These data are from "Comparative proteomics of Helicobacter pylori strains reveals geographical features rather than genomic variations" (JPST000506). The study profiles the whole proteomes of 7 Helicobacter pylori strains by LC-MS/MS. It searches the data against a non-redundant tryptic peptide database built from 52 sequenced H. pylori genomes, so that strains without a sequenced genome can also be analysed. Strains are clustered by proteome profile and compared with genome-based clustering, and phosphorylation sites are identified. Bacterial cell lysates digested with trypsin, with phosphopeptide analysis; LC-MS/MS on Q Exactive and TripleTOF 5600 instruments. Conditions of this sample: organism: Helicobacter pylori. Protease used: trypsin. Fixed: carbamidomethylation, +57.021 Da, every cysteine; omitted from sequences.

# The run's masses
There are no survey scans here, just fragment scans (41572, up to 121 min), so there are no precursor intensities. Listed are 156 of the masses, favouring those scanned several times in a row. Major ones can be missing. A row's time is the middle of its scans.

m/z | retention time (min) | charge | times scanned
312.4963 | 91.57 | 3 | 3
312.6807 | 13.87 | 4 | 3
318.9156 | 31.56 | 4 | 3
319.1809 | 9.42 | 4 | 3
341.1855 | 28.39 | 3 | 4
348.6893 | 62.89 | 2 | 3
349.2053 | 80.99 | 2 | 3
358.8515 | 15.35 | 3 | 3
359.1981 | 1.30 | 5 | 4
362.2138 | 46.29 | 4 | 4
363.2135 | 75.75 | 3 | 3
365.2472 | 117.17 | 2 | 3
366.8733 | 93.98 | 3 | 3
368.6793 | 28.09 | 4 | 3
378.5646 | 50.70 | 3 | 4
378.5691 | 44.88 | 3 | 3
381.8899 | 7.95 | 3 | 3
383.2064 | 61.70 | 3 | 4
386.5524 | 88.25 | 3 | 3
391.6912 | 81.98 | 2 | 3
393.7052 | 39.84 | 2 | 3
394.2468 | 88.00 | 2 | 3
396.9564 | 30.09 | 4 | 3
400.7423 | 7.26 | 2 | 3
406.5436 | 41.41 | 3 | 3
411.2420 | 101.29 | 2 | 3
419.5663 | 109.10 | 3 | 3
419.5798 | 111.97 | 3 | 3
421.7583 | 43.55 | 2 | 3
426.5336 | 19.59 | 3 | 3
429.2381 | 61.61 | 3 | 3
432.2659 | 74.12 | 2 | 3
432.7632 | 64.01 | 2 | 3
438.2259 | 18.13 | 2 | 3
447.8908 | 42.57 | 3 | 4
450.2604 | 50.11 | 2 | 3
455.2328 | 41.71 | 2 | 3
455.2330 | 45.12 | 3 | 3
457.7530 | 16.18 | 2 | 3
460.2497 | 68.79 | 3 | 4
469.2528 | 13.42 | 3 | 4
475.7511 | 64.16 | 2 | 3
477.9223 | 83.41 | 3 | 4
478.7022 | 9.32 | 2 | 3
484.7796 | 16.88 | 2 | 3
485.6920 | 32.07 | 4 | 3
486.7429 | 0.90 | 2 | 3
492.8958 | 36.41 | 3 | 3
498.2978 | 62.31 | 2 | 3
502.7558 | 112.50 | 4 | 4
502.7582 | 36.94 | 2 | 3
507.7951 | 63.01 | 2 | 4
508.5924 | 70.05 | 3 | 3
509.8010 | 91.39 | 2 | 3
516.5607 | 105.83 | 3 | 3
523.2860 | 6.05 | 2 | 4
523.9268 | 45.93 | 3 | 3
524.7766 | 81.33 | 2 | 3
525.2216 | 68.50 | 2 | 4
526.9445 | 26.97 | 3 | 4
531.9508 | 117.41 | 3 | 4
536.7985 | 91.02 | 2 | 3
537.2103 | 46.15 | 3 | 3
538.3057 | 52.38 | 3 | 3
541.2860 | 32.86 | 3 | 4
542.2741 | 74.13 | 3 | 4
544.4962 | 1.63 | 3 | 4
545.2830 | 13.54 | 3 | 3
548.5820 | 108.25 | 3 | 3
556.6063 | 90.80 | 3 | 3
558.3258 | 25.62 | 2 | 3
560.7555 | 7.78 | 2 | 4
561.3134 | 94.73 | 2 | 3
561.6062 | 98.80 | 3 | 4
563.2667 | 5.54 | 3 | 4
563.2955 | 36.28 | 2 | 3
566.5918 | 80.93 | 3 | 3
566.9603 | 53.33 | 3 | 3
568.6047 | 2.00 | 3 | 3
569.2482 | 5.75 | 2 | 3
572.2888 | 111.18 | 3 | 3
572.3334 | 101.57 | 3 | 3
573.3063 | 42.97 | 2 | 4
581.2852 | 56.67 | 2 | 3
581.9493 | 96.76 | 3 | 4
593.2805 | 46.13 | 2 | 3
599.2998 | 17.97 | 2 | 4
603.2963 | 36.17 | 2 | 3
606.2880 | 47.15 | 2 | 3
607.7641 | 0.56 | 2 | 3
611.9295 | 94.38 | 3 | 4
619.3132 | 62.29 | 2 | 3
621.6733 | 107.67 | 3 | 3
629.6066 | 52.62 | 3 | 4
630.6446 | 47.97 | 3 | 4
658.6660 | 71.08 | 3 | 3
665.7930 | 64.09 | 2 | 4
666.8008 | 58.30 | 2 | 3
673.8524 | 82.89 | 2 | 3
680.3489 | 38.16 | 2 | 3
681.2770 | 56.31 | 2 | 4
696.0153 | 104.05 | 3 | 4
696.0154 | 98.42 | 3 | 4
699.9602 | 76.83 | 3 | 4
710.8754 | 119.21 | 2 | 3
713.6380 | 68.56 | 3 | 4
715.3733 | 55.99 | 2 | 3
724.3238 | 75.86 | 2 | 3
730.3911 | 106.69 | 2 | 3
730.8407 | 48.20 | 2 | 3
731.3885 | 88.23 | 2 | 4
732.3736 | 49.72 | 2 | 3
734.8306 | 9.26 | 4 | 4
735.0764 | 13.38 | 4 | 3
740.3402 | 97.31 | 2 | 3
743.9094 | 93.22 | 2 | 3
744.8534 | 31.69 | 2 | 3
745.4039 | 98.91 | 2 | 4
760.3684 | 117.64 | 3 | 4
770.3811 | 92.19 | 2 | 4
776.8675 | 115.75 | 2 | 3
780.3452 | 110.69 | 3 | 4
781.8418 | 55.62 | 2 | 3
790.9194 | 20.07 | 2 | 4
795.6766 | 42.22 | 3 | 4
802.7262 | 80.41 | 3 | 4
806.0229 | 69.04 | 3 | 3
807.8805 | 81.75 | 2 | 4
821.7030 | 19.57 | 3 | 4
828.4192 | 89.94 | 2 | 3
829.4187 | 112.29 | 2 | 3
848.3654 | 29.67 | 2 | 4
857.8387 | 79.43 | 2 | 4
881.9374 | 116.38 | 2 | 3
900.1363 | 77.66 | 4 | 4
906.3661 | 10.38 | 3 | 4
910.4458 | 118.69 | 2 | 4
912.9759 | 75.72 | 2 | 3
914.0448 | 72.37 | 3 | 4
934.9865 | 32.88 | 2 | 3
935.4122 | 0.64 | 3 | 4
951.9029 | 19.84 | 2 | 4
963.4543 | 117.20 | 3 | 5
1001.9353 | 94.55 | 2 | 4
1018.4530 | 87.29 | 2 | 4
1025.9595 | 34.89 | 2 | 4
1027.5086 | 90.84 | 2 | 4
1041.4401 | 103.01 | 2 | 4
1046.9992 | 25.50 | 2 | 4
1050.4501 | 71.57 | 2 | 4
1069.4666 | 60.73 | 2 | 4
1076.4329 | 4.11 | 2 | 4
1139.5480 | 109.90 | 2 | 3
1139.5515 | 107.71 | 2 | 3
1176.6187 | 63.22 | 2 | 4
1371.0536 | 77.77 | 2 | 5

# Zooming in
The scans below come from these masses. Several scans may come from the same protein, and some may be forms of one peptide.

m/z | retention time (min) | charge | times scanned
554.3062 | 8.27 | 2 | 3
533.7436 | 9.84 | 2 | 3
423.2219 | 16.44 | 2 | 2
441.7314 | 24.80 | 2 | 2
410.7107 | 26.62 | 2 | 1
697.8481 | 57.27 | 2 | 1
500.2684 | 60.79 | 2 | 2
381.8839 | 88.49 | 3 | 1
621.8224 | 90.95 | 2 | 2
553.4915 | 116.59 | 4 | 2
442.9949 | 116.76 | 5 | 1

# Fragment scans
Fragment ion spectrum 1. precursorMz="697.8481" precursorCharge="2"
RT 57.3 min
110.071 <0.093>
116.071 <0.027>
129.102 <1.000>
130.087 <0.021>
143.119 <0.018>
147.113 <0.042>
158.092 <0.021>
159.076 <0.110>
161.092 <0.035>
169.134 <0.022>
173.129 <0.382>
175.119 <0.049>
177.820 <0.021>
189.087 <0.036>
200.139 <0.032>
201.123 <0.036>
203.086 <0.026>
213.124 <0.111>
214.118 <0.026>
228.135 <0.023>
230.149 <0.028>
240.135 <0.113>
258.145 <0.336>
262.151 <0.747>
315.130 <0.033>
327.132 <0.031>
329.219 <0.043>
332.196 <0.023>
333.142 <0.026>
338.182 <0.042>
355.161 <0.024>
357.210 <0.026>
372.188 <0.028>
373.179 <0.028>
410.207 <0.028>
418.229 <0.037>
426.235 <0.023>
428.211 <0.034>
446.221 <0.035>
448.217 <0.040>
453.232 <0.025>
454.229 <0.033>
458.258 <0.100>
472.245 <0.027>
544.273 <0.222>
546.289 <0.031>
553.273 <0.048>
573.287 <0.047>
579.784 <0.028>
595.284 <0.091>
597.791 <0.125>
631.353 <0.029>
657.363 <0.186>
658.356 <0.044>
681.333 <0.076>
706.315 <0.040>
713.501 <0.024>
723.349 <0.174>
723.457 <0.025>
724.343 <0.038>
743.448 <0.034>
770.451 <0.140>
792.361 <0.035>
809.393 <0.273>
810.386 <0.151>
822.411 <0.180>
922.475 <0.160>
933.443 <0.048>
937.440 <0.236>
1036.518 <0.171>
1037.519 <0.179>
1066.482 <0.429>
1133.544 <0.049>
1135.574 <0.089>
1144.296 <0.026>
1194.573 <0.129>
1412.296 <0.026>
Assignment: SIKEDVQFADSR
Assignment confidence: near certain, 99%
Competing matches: none
From: Urease subunit beta (ureB, P69996)
Fragment annotation:
y1-NH3 158.092
a2 173.129
y1 175.119
b2 201.123
y2 262.151
b3 329.219
y4 448.217
b4 458.258
b5 573.287
y5 595.284
y10++ 597.791
y6-NH3 706.315
y6 723.349
y7 822.411
y8 937.440
y9 1066.482
b10 1133.544
y10 1194.573
Probable co-eluting peptide: TGVVNIQQTNYR (2+), giving b2 159.076, b3 258.145, y2 338.182, y4 553.273, y5 681.333, y6 809.393, y7 922.475, y8 1036.518

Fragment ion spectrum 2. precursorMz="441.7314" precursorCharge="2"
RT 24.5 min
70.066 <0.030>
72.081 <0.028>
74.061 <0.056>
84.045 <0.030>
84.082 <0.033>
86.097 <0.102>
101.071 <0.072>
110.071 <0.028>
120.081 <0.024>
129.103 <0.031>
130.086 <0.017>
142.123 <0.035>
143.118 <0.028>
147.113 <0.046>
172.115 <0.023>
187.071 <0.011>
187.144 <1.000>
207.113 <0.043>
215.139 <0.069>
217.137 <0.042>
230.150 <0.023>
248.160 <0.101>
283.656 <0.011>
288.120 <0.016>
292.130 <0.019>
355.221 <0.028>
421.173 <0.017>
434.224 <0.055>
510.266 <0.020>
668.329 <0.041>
Assignment: TISFGETK
Assignment confidence: near certain, 98%
Competing matches: none
From: OmpA family protein (HGK51_05355, A0ABD7CDN8)
Fragment annotation:
a1 74.061
imm E-H2O 84.045
imm K-NH3 84.082
imm L/I 86.097
imm F 120.081
y1-H2O 129.103
y1-NH3 130.086
y1 147.113
int. GE 187.071
a2 187.144
b2 215.139
y2-H2O 230.150
y2 248.160
int. GET 288.120
int. SFG 292.130
int. SFGE 421.173
y4 434.224
y6 668.329

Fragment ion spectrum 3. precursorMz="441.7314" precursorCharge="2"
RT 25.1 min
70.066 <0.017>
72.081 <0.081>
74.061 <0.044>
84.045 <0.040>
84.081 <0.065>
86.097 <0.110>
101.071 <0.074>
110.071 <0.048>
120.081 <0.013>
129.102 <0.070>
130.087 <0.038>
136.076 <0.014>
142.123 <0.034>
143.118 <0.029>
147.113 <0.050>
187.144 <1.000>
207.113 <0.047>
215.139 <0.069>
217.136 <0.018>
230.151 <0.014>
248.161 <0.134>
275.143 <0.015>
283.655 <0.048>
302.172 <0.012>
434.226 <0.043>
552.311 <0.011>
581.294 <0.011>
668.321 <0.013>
Same precursor as scan 2. Shared peaks include scan 2's b2, y1, y2, y4 and y6.
Assignment: TISFGETK
Assignment confidence: near certain, 99%
Competing matches: none
From: OmpA family protein (HGK51_05355, A0ABD7CDN8)
Fragment annotation:
a1 74.061
imm E-H2O 84.045
imm K-NH3 84.081
imm L/I 86.097
imm F 120.081
y1-H2O 129.102
y1-NH3 130.087
y1 147.113
a2 187.144
b2 215.139
y2-H2O 230.151
y2 248.161
b3 302.172
y4 434.226
y5 581.294
y6 668.321

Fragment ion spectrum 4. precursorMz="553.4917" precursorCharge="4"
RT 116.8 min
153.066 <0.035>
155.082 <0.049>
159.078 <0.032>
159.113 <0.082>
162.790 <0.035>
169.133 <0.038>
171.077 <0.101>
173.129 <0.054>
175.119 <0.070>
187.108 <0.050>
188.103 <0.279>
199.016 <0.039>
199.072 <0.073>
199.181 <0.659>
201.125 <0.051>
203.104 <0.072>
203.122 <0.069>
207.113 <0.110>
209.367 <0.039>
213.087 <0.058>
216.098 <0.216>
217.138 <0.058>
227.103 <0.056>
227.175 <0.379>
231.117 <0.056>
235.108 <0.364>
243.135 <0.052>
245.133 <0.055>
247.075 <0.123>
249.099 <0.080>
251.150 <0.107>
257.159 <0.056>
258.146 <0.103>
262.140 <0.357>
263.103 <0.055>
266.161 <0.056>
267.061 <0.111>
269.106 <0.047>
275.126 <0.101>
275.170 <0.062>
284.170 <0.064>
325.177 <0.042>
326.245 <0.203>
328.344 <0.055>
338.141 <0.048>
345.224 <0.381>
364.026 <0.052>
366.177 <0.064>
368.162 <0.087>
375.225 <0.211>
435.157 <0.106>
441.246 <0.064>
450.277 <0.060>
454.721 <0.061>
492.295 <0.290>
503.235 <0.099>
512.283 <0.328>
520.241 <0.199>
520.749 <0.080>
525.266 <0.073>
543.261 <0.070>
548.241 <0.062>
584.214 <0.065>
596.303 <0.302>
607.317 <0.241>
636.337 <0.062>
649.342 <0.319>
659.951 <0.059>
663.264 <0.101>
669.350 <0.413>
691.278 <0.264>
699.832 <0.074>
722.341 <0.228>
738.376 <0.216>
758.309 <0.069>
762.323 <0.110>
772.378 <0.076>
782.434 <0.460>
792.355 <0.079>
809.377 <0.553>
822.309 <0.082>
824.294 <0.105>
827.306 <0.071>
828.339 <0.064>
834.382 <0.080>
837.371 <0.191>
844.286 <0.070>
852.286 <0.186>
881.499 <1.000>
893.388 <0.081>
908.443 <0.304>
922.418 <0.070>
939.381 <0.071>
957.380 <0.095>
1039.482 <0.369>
Assignment: NTEAEHMDMLMVCHHLDK
Assignment confidence: near certain, 99%
Competing matches: none
From: Urease subunit beta (ureB, P69996)
Fragment annotation:
a2 188.103
b2-NH3 199.072
b2 216.098
y2 262.140
y5++ 325.177
int. HLD 366.177
y3 375.225
int. CHH 435.157
y7++ 454.721
int. HHLD 503.235
y4 512.283
y8++ 520.241
int. CHHL 548.241
y5 649.342
y6-NH3 792.355
y6 809.377
y7 908.443
y8 1039.482

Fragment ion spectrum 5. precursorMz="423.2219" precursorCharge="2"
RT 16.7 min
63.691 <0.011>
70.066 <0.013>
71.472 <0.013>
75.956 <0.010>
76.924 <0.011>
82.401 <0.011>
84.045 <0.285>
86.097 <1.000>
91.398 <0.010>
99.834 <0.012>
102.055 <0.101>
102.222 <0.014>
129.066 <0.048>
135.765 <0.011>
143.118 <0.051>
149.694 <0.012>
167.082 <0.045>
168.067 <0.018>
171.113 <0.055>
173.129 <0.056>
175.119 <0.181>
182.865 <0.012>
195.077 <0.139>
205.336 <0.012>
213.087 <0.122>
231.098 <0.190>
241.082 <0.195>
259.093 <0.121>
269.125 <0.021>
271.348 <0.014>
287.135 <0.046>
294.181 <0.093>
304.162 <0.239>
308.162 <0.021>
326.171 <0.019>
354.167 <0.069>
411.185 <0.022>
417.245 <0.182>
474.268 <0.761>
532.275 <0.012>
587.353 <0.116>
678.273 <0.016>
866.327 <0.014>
Assignment: EELGLER
Assignment confidence: near certain, 99%
Competing matches: none
From: Urease subunit beta (ureB, P69996)
Fragment annotation:
imm E-H2O 84.045
imm L/I 86.097
a1 102.055
int. LG-CO 143.118
int. LG 171.113
y1 175.119
a2 231.098
b2-H2O 241.082
b2 259.093
y2-NH3 287.135
y5++ 294.181
y2 304.162
b3-H2O 354.167
b4-H2O 411.185
y3 417.245
y4 474.268
y5 587.353

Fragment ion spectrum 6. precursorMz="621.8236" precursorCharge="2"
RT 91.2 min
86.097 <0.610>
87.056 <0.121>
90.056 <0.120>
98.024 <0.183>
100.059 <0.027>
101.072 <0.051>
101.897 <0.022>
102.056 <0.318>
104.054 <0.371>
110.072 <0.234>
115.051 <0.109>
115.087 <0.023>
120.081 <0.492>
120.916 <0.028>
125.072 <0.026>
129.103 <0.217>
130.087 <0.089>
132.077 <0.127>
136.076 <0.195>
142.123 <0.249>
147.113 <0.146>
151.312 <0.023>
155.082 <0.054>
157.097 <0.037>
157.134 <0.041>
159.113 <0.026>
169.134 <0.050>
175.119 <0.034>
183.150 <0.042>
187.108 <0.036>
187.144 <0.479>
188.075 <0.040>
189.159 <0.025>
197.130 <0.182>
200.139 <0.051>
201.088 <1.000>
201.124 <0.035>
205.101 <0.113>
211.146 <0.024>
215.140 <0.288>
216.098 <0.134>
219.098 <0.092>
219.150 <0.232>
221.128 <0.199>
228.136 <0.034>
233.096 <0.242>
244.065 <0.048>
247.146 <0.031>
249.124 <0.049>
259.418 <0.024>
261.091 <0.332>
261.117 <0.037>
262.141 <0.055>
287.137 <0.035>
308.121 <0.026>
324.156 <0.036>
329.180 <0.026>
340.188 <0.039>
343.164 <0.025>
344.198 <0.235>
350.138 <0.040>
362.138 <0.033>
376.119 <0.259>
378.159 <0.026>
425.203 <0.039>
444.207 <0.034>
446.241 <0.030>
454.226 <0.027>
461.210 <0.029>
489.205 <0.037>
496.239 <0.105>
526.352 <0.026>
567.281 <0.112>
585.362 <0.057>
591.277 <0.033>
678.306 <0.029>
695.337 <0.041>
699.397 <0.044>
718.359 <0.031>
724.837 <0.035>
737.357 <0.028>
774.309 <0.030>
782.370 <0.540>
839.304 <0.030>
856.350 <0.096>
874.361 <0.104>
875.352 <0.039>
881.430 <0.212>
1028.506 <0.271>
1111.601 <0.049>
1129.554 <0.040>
Assignment: ITFVSQAAYDK
Assignment confidence: near certain, 99%
Competing matches: none
From: Urease subunit beta (ureB, P69996)
Fragment annotation:
imm L/I 86.097
imm Q 101.072
imm F 120.081
y1-H2O 129.103
y1-NH3 130.087
imm Y 136.076
y1 147.113
a2 187.144
b2-H2O 197.130
b2 215.140
y2 262.141
int. SQA 287.137
b3-H2O 344.198
int. AYD 350.138
y3 425.203
y4 496.239
y5 567.281
y6-NH3 678.306
y6 695.337
y7 782.370
y8 881.430
y9 1028.506
y10 1129.554

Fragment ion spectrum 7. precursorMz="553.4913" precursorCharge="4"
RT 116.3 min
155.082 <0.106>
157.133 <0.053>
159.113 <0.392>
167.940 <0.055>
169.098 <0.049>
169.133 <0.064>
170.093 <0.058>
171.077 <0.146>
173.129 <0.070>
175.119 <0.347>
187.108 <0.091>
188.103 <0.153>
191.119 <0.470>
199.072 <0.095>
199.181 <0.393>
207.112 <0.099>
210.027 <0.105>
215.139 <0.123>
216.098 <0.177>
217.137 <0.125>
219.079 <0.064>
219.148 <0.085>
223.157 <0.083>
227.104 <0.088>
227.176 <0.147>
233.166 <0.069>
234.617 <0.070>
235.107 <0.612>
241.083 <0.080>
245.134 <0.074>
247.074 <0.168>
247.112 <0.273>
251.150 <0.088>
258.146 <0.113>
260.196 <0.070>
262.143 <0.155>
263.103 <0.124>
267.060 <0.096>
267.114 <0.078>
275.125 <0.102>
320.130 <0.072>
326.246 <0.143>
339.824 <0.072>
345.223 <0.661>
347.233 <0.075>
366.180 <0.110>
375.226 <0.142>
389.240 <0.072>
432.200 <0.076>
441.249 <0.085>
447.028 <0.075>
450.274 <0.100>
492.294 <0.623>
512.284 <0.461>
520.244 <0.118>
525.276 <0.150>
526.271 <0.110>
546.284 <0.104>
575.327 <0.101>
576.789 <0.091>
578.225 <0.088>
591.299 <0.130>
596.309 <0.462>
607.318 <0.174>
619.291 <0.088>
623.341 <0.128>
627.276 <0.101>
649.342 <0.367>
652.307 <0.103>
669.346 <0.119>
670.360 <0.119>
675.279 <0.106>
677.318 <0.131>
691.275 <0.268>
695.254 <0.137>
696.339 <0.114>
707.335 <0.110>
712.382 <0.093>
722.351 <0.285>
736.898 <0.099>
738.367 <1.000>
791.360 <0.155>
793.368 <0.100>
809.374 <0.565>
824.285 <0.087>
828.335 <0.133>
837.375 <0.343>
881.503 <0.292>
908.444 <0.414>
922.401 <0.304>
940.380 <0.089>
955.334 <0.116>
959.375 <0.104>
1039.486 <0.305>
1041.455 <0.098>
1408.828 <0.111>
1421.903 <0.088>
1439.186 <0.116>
Same precursor as scan 4. Shared peaks include that scan's y2, y3, y4, y5, y6, y7, y8 and y8++.
Assignment: NTEAEHMDMLMVCHHLDK
Assignment confidence: near certain, 99%
Competing matches: none
From: Urease subunit beta (ureB, P69996)
Fragment annotation:
a2 188.103
b2-NH3 199.072
b2 216.098
y2 262.143
y3 375.226
y4 512.284
y8++ 520.244
y9++ 576.789
b10-NH3++ 578.225
y5 649.342
y6-H2O 791.360
y6 809.374
y7 908.444
y8 1039.486

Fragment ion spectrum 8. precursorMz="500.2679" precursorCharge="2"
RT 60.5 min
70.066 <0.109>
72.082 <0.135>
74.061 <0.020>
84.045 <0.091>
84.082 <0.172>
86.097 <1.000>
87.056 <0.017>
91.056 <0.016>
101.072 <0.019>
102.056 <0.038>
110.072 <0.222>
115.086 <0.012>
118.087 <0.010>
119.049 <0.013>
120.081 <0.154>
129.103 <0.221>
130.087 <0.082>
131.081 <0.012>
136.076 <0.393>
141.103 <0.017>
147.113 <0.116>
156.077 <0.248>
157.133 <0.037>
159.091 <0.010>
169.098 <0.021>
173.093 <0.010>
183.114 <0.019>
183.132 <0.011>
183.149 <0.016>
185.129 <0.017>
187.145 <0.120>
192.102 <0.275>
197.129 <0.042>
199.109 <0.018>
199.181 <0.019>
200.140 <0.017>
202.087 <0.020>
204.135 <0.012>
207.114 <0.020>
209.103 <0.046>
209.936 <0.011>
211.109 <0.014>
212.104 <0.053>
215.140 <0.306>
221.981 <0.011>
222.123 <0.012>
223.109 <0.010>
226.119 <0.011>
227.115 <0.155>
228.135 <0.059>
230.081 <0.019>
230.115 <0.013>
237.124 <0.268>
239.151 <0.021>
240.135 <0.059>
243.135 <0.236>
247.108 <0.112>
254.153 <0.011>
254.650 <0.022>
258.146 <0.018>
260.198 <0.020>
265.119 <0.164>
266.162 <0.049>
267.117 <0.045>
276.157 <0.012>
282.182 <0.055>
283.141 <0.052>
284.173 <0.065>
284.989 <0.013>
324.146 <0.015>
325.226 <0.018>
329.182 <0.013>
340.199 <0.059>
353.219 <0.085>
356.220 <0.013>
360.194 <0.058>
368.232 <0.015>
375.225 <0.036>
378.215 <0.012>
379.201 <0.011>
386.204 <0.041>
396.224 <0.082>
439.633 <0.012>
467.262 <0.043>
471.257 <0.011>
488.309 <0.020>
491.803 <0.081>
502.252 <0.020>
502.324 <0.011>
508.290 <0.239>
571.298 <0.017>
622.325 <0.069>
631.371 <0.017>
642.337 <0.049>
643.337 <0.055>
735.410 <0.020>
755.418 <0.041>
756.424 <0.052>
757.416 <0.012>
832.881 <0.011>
Assignment: YTINPAIAH
Assignment confidence: near certain, 99%
Competing matches: none
From: Urease subunit beta (ureB, P69996)
Fragment annotation:
imm P 70.066
imm T 74.061
imm L/I 86.097
imm N 87.056
imm H 110.072
imm Y 136.076
int. PA-CO 141.103
y1 156.077
int. AI-CO 157.133
int. PA 169.098
int. AI 185.129
int. TI-CO 187.145
int. TI-H2O 197.129
int. IN-CO 200.140
y2-H2O 209.103
int. NP 212.104
int. TI 215.140
y2 227.115
int. IN 228.135
a2 237.124
b2-H2O 247.108
y5++ 254.650
b2 265.119
int. PAI 282.182
int. NPA 283.141
int. TIN 329.182
y3 340.199
int. PAIA 353.219
b3-H2O 360.194
int. INPA 396.224
y5 508.290
b5-H2O 571.298
y6 622.325
b6-H2O 642.337
y7 735.410
b7-H2O 755.418

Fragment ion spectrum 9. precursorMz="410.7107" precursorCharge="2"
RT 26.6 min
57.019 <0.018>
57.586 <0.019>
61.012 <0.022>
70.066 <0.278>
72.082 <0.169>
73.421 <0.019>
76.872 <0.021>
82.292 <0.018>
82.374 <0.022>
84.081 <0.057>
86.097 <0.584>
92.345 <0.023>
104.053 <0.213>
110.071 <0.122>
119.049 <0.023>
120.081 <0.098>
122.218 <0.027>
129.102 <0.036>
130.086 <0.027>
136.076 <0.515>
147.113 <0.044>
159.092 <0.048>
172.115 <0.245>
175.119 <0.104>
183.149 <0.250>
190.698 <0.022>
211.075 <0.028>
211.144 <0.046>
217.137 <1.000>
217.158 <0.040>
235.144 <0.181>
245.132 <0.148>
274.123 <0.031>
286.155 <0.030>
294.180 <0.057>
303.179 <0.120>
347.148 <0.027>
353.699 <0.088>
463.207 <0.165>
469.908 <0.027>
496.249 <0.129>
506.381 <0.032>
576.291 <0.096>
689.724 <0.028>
Assignment: MLLCAGR
Assignment confidence: very likely, 90%
Competing matches: none
From: Purine-nucleoside phosphorylase (F7218_02830, A0A7K1NZK8)
Fragment annotation:
imm L/I 86.097
imm M 104.053
y1 175.119
a2 217.137
b2 245.132
int. LC 274.123
y3 303.179
y4 463.207
y5 576.291

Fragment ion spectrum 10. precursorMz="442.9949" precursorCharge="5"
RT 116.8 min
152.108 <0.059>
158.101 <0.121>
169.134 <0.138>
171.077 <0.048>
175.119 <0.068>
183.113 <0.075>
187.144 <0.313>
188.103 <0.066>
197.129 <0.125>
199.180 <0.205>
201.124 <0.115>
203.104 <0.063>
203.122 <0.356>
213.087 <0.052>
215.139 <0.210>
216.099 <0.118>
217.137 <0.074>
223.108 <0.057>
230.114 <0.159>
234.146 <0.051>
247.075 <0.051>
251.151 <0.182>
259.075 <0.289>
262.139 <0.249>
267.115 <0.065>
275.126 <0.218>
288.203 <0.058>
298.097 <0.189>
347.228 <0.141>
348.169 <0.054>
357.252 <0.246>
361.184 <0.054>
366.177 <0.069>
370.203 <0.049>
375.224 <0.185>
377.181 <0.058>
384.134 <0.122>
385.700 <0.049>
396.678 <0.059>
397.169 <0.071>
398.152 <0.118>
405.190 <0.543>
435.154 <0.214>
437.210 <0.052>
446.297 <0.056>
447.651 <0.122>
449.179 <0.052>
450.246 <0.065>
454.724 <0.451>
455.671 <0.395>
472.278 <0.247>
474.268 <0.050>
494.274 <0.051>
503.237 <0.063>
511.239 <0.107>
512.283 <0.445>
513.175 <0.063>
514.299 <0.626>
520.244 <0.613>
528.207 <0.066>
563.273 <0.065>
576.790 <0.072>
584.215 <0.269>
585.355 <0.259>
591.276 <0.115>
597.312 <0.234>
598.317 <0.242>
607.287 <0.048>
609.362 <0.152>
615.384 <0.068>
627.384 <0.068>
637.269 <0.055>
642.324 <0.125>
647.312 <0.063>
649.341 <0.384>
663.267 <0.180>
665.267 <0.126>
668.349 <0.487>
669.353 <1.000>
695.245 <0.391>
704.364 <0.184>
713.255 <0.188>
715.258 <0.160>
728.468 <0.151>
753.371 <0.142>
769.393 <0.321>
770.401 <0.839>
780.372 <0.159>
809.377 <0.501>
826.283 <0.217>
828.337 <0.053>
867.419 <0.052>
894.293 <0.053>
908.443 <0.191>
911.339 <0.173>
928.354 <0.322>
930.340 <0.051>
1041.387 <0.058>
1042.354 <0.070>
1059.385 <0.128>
The same neutral mass as scan 4, in a different charge state and at about the same time. Shared peaks include scan 4's y2, y3, y4, y5, y6, y7, y7++ and y8++.
Assignment: NTEAEHMDMLMVCHHLDK
Assignment confidence: near certain, 99%
Competing matches: none
From: Urease subunit beta (ureB, P69996)
Fragment annotation:
a2 188.103
b2 216.099
y2 262.139
int. HLD 366.177
y3 375.224
int. HMD 384.134
y6-NH3++ 396.678
int. EHM 398.152
y6++ 405.190
int. CHH 435.154
y7++ 454.724
b8-H2O++ 455.671
y4-H2O 494.274
int. HHLD 503.237
y8-H2O++ 511.239
y4 512.283
int. EHMD 513.175
y8++ 520.244
int. MVCH 528.207
y9++ 576.790
y5 649.341
y6 809.377
y7 908.443
b8 928.354
b9-H2O 1041.387
b9-NH3 1042.354
b9 1059.385

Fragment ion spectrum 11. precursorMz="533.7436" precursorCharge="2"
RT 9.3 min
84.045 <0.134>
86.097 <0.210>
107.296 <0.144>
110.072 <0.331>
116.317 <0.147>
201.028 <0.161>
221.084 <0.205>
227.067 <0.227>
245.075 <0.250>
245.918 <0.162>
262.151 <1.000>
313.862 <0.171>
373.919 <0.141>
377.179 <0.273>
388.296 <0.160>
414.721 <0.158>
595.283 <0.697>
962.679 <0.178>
Compared with scan 1, the neutral mass is about 328.21 Da lighter. Shared peaks include that scan's y2 and y5. Moved by the same mass: scan 1's b5 to 245.075 (b2 here).
Assignment: EDVQFADSR
Assignment confidence: near certain, 99%
Competing matches: none
From: Urease subunit beta (ureB, P69996)
Fragment annotation:
imm E-H2O 84.045
b2-H2O 227.067
b2 245.075
y2 262.151
y3 377.179
y5 595.283

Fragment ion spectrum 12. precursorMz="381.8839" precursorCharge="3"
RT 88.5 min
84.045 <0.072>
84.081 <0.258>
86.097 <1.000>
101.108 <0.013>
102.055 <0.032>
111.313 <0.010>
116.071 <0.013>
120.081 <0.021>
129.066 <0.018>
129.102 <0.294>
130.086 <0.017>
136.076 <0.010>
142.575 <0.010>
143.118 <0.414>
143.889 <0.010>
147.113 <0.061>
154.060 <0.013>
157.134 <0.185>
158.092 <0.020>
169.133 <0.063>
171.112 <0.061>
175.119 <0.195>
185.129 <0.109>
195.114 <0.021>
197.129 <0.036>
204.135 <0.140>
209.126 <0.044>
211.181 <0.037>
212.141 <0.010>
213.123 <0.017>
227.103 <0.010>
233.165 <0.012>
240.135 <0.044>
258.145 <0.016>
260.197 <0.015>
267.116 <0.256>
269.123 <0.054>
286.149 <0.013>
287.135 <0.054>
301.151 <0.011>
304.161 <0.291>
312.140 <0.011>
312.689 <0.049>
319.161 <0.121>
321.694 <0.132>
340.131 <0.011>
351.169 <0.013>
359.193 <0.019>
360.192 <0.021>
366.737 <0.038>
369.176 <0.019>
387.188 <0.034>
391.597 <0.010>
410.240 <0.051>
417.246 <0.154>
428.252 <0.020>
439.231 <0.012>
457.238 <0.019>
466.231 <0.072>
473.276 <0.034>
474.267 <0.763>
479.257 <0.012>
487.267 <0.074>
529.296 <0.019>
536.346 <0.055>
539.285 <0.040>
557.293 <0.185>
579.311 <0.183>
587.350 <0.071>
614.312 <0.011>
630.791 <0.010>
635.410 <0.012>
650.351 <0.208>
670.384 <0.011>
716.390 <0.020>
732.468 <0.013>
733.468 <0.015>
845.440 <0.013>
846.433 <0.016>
Relative to scan 5, this peptide measures about 298.20 Da heavier. Recurring here: that scan's y1, y2, y3, y4 and y5. Shifted by that mass: that scan's b2 to 557.293 (b5 here).
Assignment: GIKEELGLER
Assignment confidence: near certain, 99%
Competing matches: none
From: Urease subunit beta (ureB, P69996)
Fragment annotation:
imm E-H2O 84.045
imm K-NH3 84.081
imm L/I 86.097
imm K 101.108
imm E 102.055
a2 143.118
y1-NH3 158.092
b2 171.112
y1 175.119
y3++ 209.126
int. KE-H2O 240.135
int. KE 258.145
y2-H2O 286.149
y2-NH3 287.135
y2 304.161
int. KEE-H2O 369.176
int. KEE 387.188
b4-H2O 410.240
y3 417.246
b4 428.252
y4-NH3 457.238
y4 474.267
y8++ 487.267
a5 529.296
b5-H2O 539.285
b5 557.293
y5 587.350
b6 670.384
y6 716.390
y7 845.440
Probable co-eluting peptide: IALFDGK (2+), giving y1 147.113, b2 185.129, y2 204.135, y3 319.161, y4 466.231, y5 579.311, y6 650.351

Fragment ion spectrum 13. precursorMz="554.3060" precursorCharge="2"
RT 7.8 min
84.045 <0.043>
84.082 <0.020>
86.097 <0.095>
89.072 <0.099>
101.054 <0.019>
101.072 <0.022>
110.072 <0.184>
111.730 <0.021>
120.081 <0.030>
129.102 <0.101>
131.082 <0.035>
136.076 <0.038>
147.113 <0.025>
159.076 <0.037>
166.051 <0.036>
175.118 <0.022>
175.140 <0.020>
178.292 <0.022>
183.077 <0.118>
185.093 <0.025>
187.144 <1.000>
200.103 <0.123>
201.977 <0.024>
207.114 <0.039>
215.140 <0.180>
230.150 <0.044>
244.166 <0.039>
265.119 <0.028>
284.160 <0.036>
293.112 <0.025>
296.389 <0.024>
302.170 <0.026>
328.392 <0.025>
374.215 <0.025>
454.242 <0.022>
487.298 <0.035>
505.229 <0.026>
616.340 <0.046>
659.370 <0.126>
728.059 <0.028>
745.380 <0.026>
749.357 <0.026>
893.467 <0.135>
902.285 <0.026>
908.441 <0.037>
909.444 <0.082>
Against scan 2, this peptide measures about 225.15 Da heavier. Shared peaks include that scan's b2 and y1. Moved by the same mass: that scan's y4 to 659.370 (y6 here), y6 to 893.467 (y8 here).
Assignment: TISFGETKPK
Assignment confidence: near certain, 99%
Competing matches: none
From: OmpA family protein (HGK51_05355, A0ABD7CDN8)
Fragment annotation:
imm E-H2O 84.045
imm K-NH3 84.082
imm L/I 86.097
imm F 120.081
y1-H2O 129.102
y1 147.113
a2 187.144
b2 215.140
int. TK 230.150
y2 244.166
b3-H2O 284.160
b3 302.170
y6 659.370
y8 893.467

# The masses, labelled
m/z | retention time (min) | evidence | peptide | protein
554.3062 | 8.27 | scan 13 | TISFGETKPK | OmpA family protein (A0ABD7CDN8)
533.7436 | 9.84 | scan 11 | EDVQFADSR | ureB
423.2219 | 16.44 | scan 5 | EELGLER | ureB
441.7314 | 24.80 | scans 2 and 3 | TISFGETK | OmpA family protein (A0ABD7CDN8)
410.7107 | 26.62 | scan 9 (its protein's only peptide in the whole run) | MLLCAGR | Purine-nucleoside phosphorylase (A0A7K1NZK8) (rests on one peptide)
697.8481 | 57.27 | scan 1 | SIKEDVQFADSR | ureB
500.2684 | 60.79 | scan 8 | YTINPAIAH | ureB
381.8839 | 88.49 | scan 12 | GIKEELGLER | ureB
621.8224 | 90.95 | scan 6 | ITFVSQAAYDK | ureB
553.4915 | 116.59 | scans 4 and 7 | NTEAEHMDMLMVCHHLDK | ureB
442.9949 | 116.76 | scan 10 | NTEAEHMDMLMVCHHLDK | ureB

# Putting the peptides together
- Scans 1, 4, 5, 6, 7, 8, 10, 11 and 12: 7 peptides of Urease subunit beta (ureB, P69996). These scans cover residues 309-338, 409-417 and 491-511 of its 569 residues.
- Scans 2, 3 and 13: 2 peptides of OmpA family protein (HGK51_05355, A0ABD7CDN8). These scans cover residues 153-162 of its 183 residues.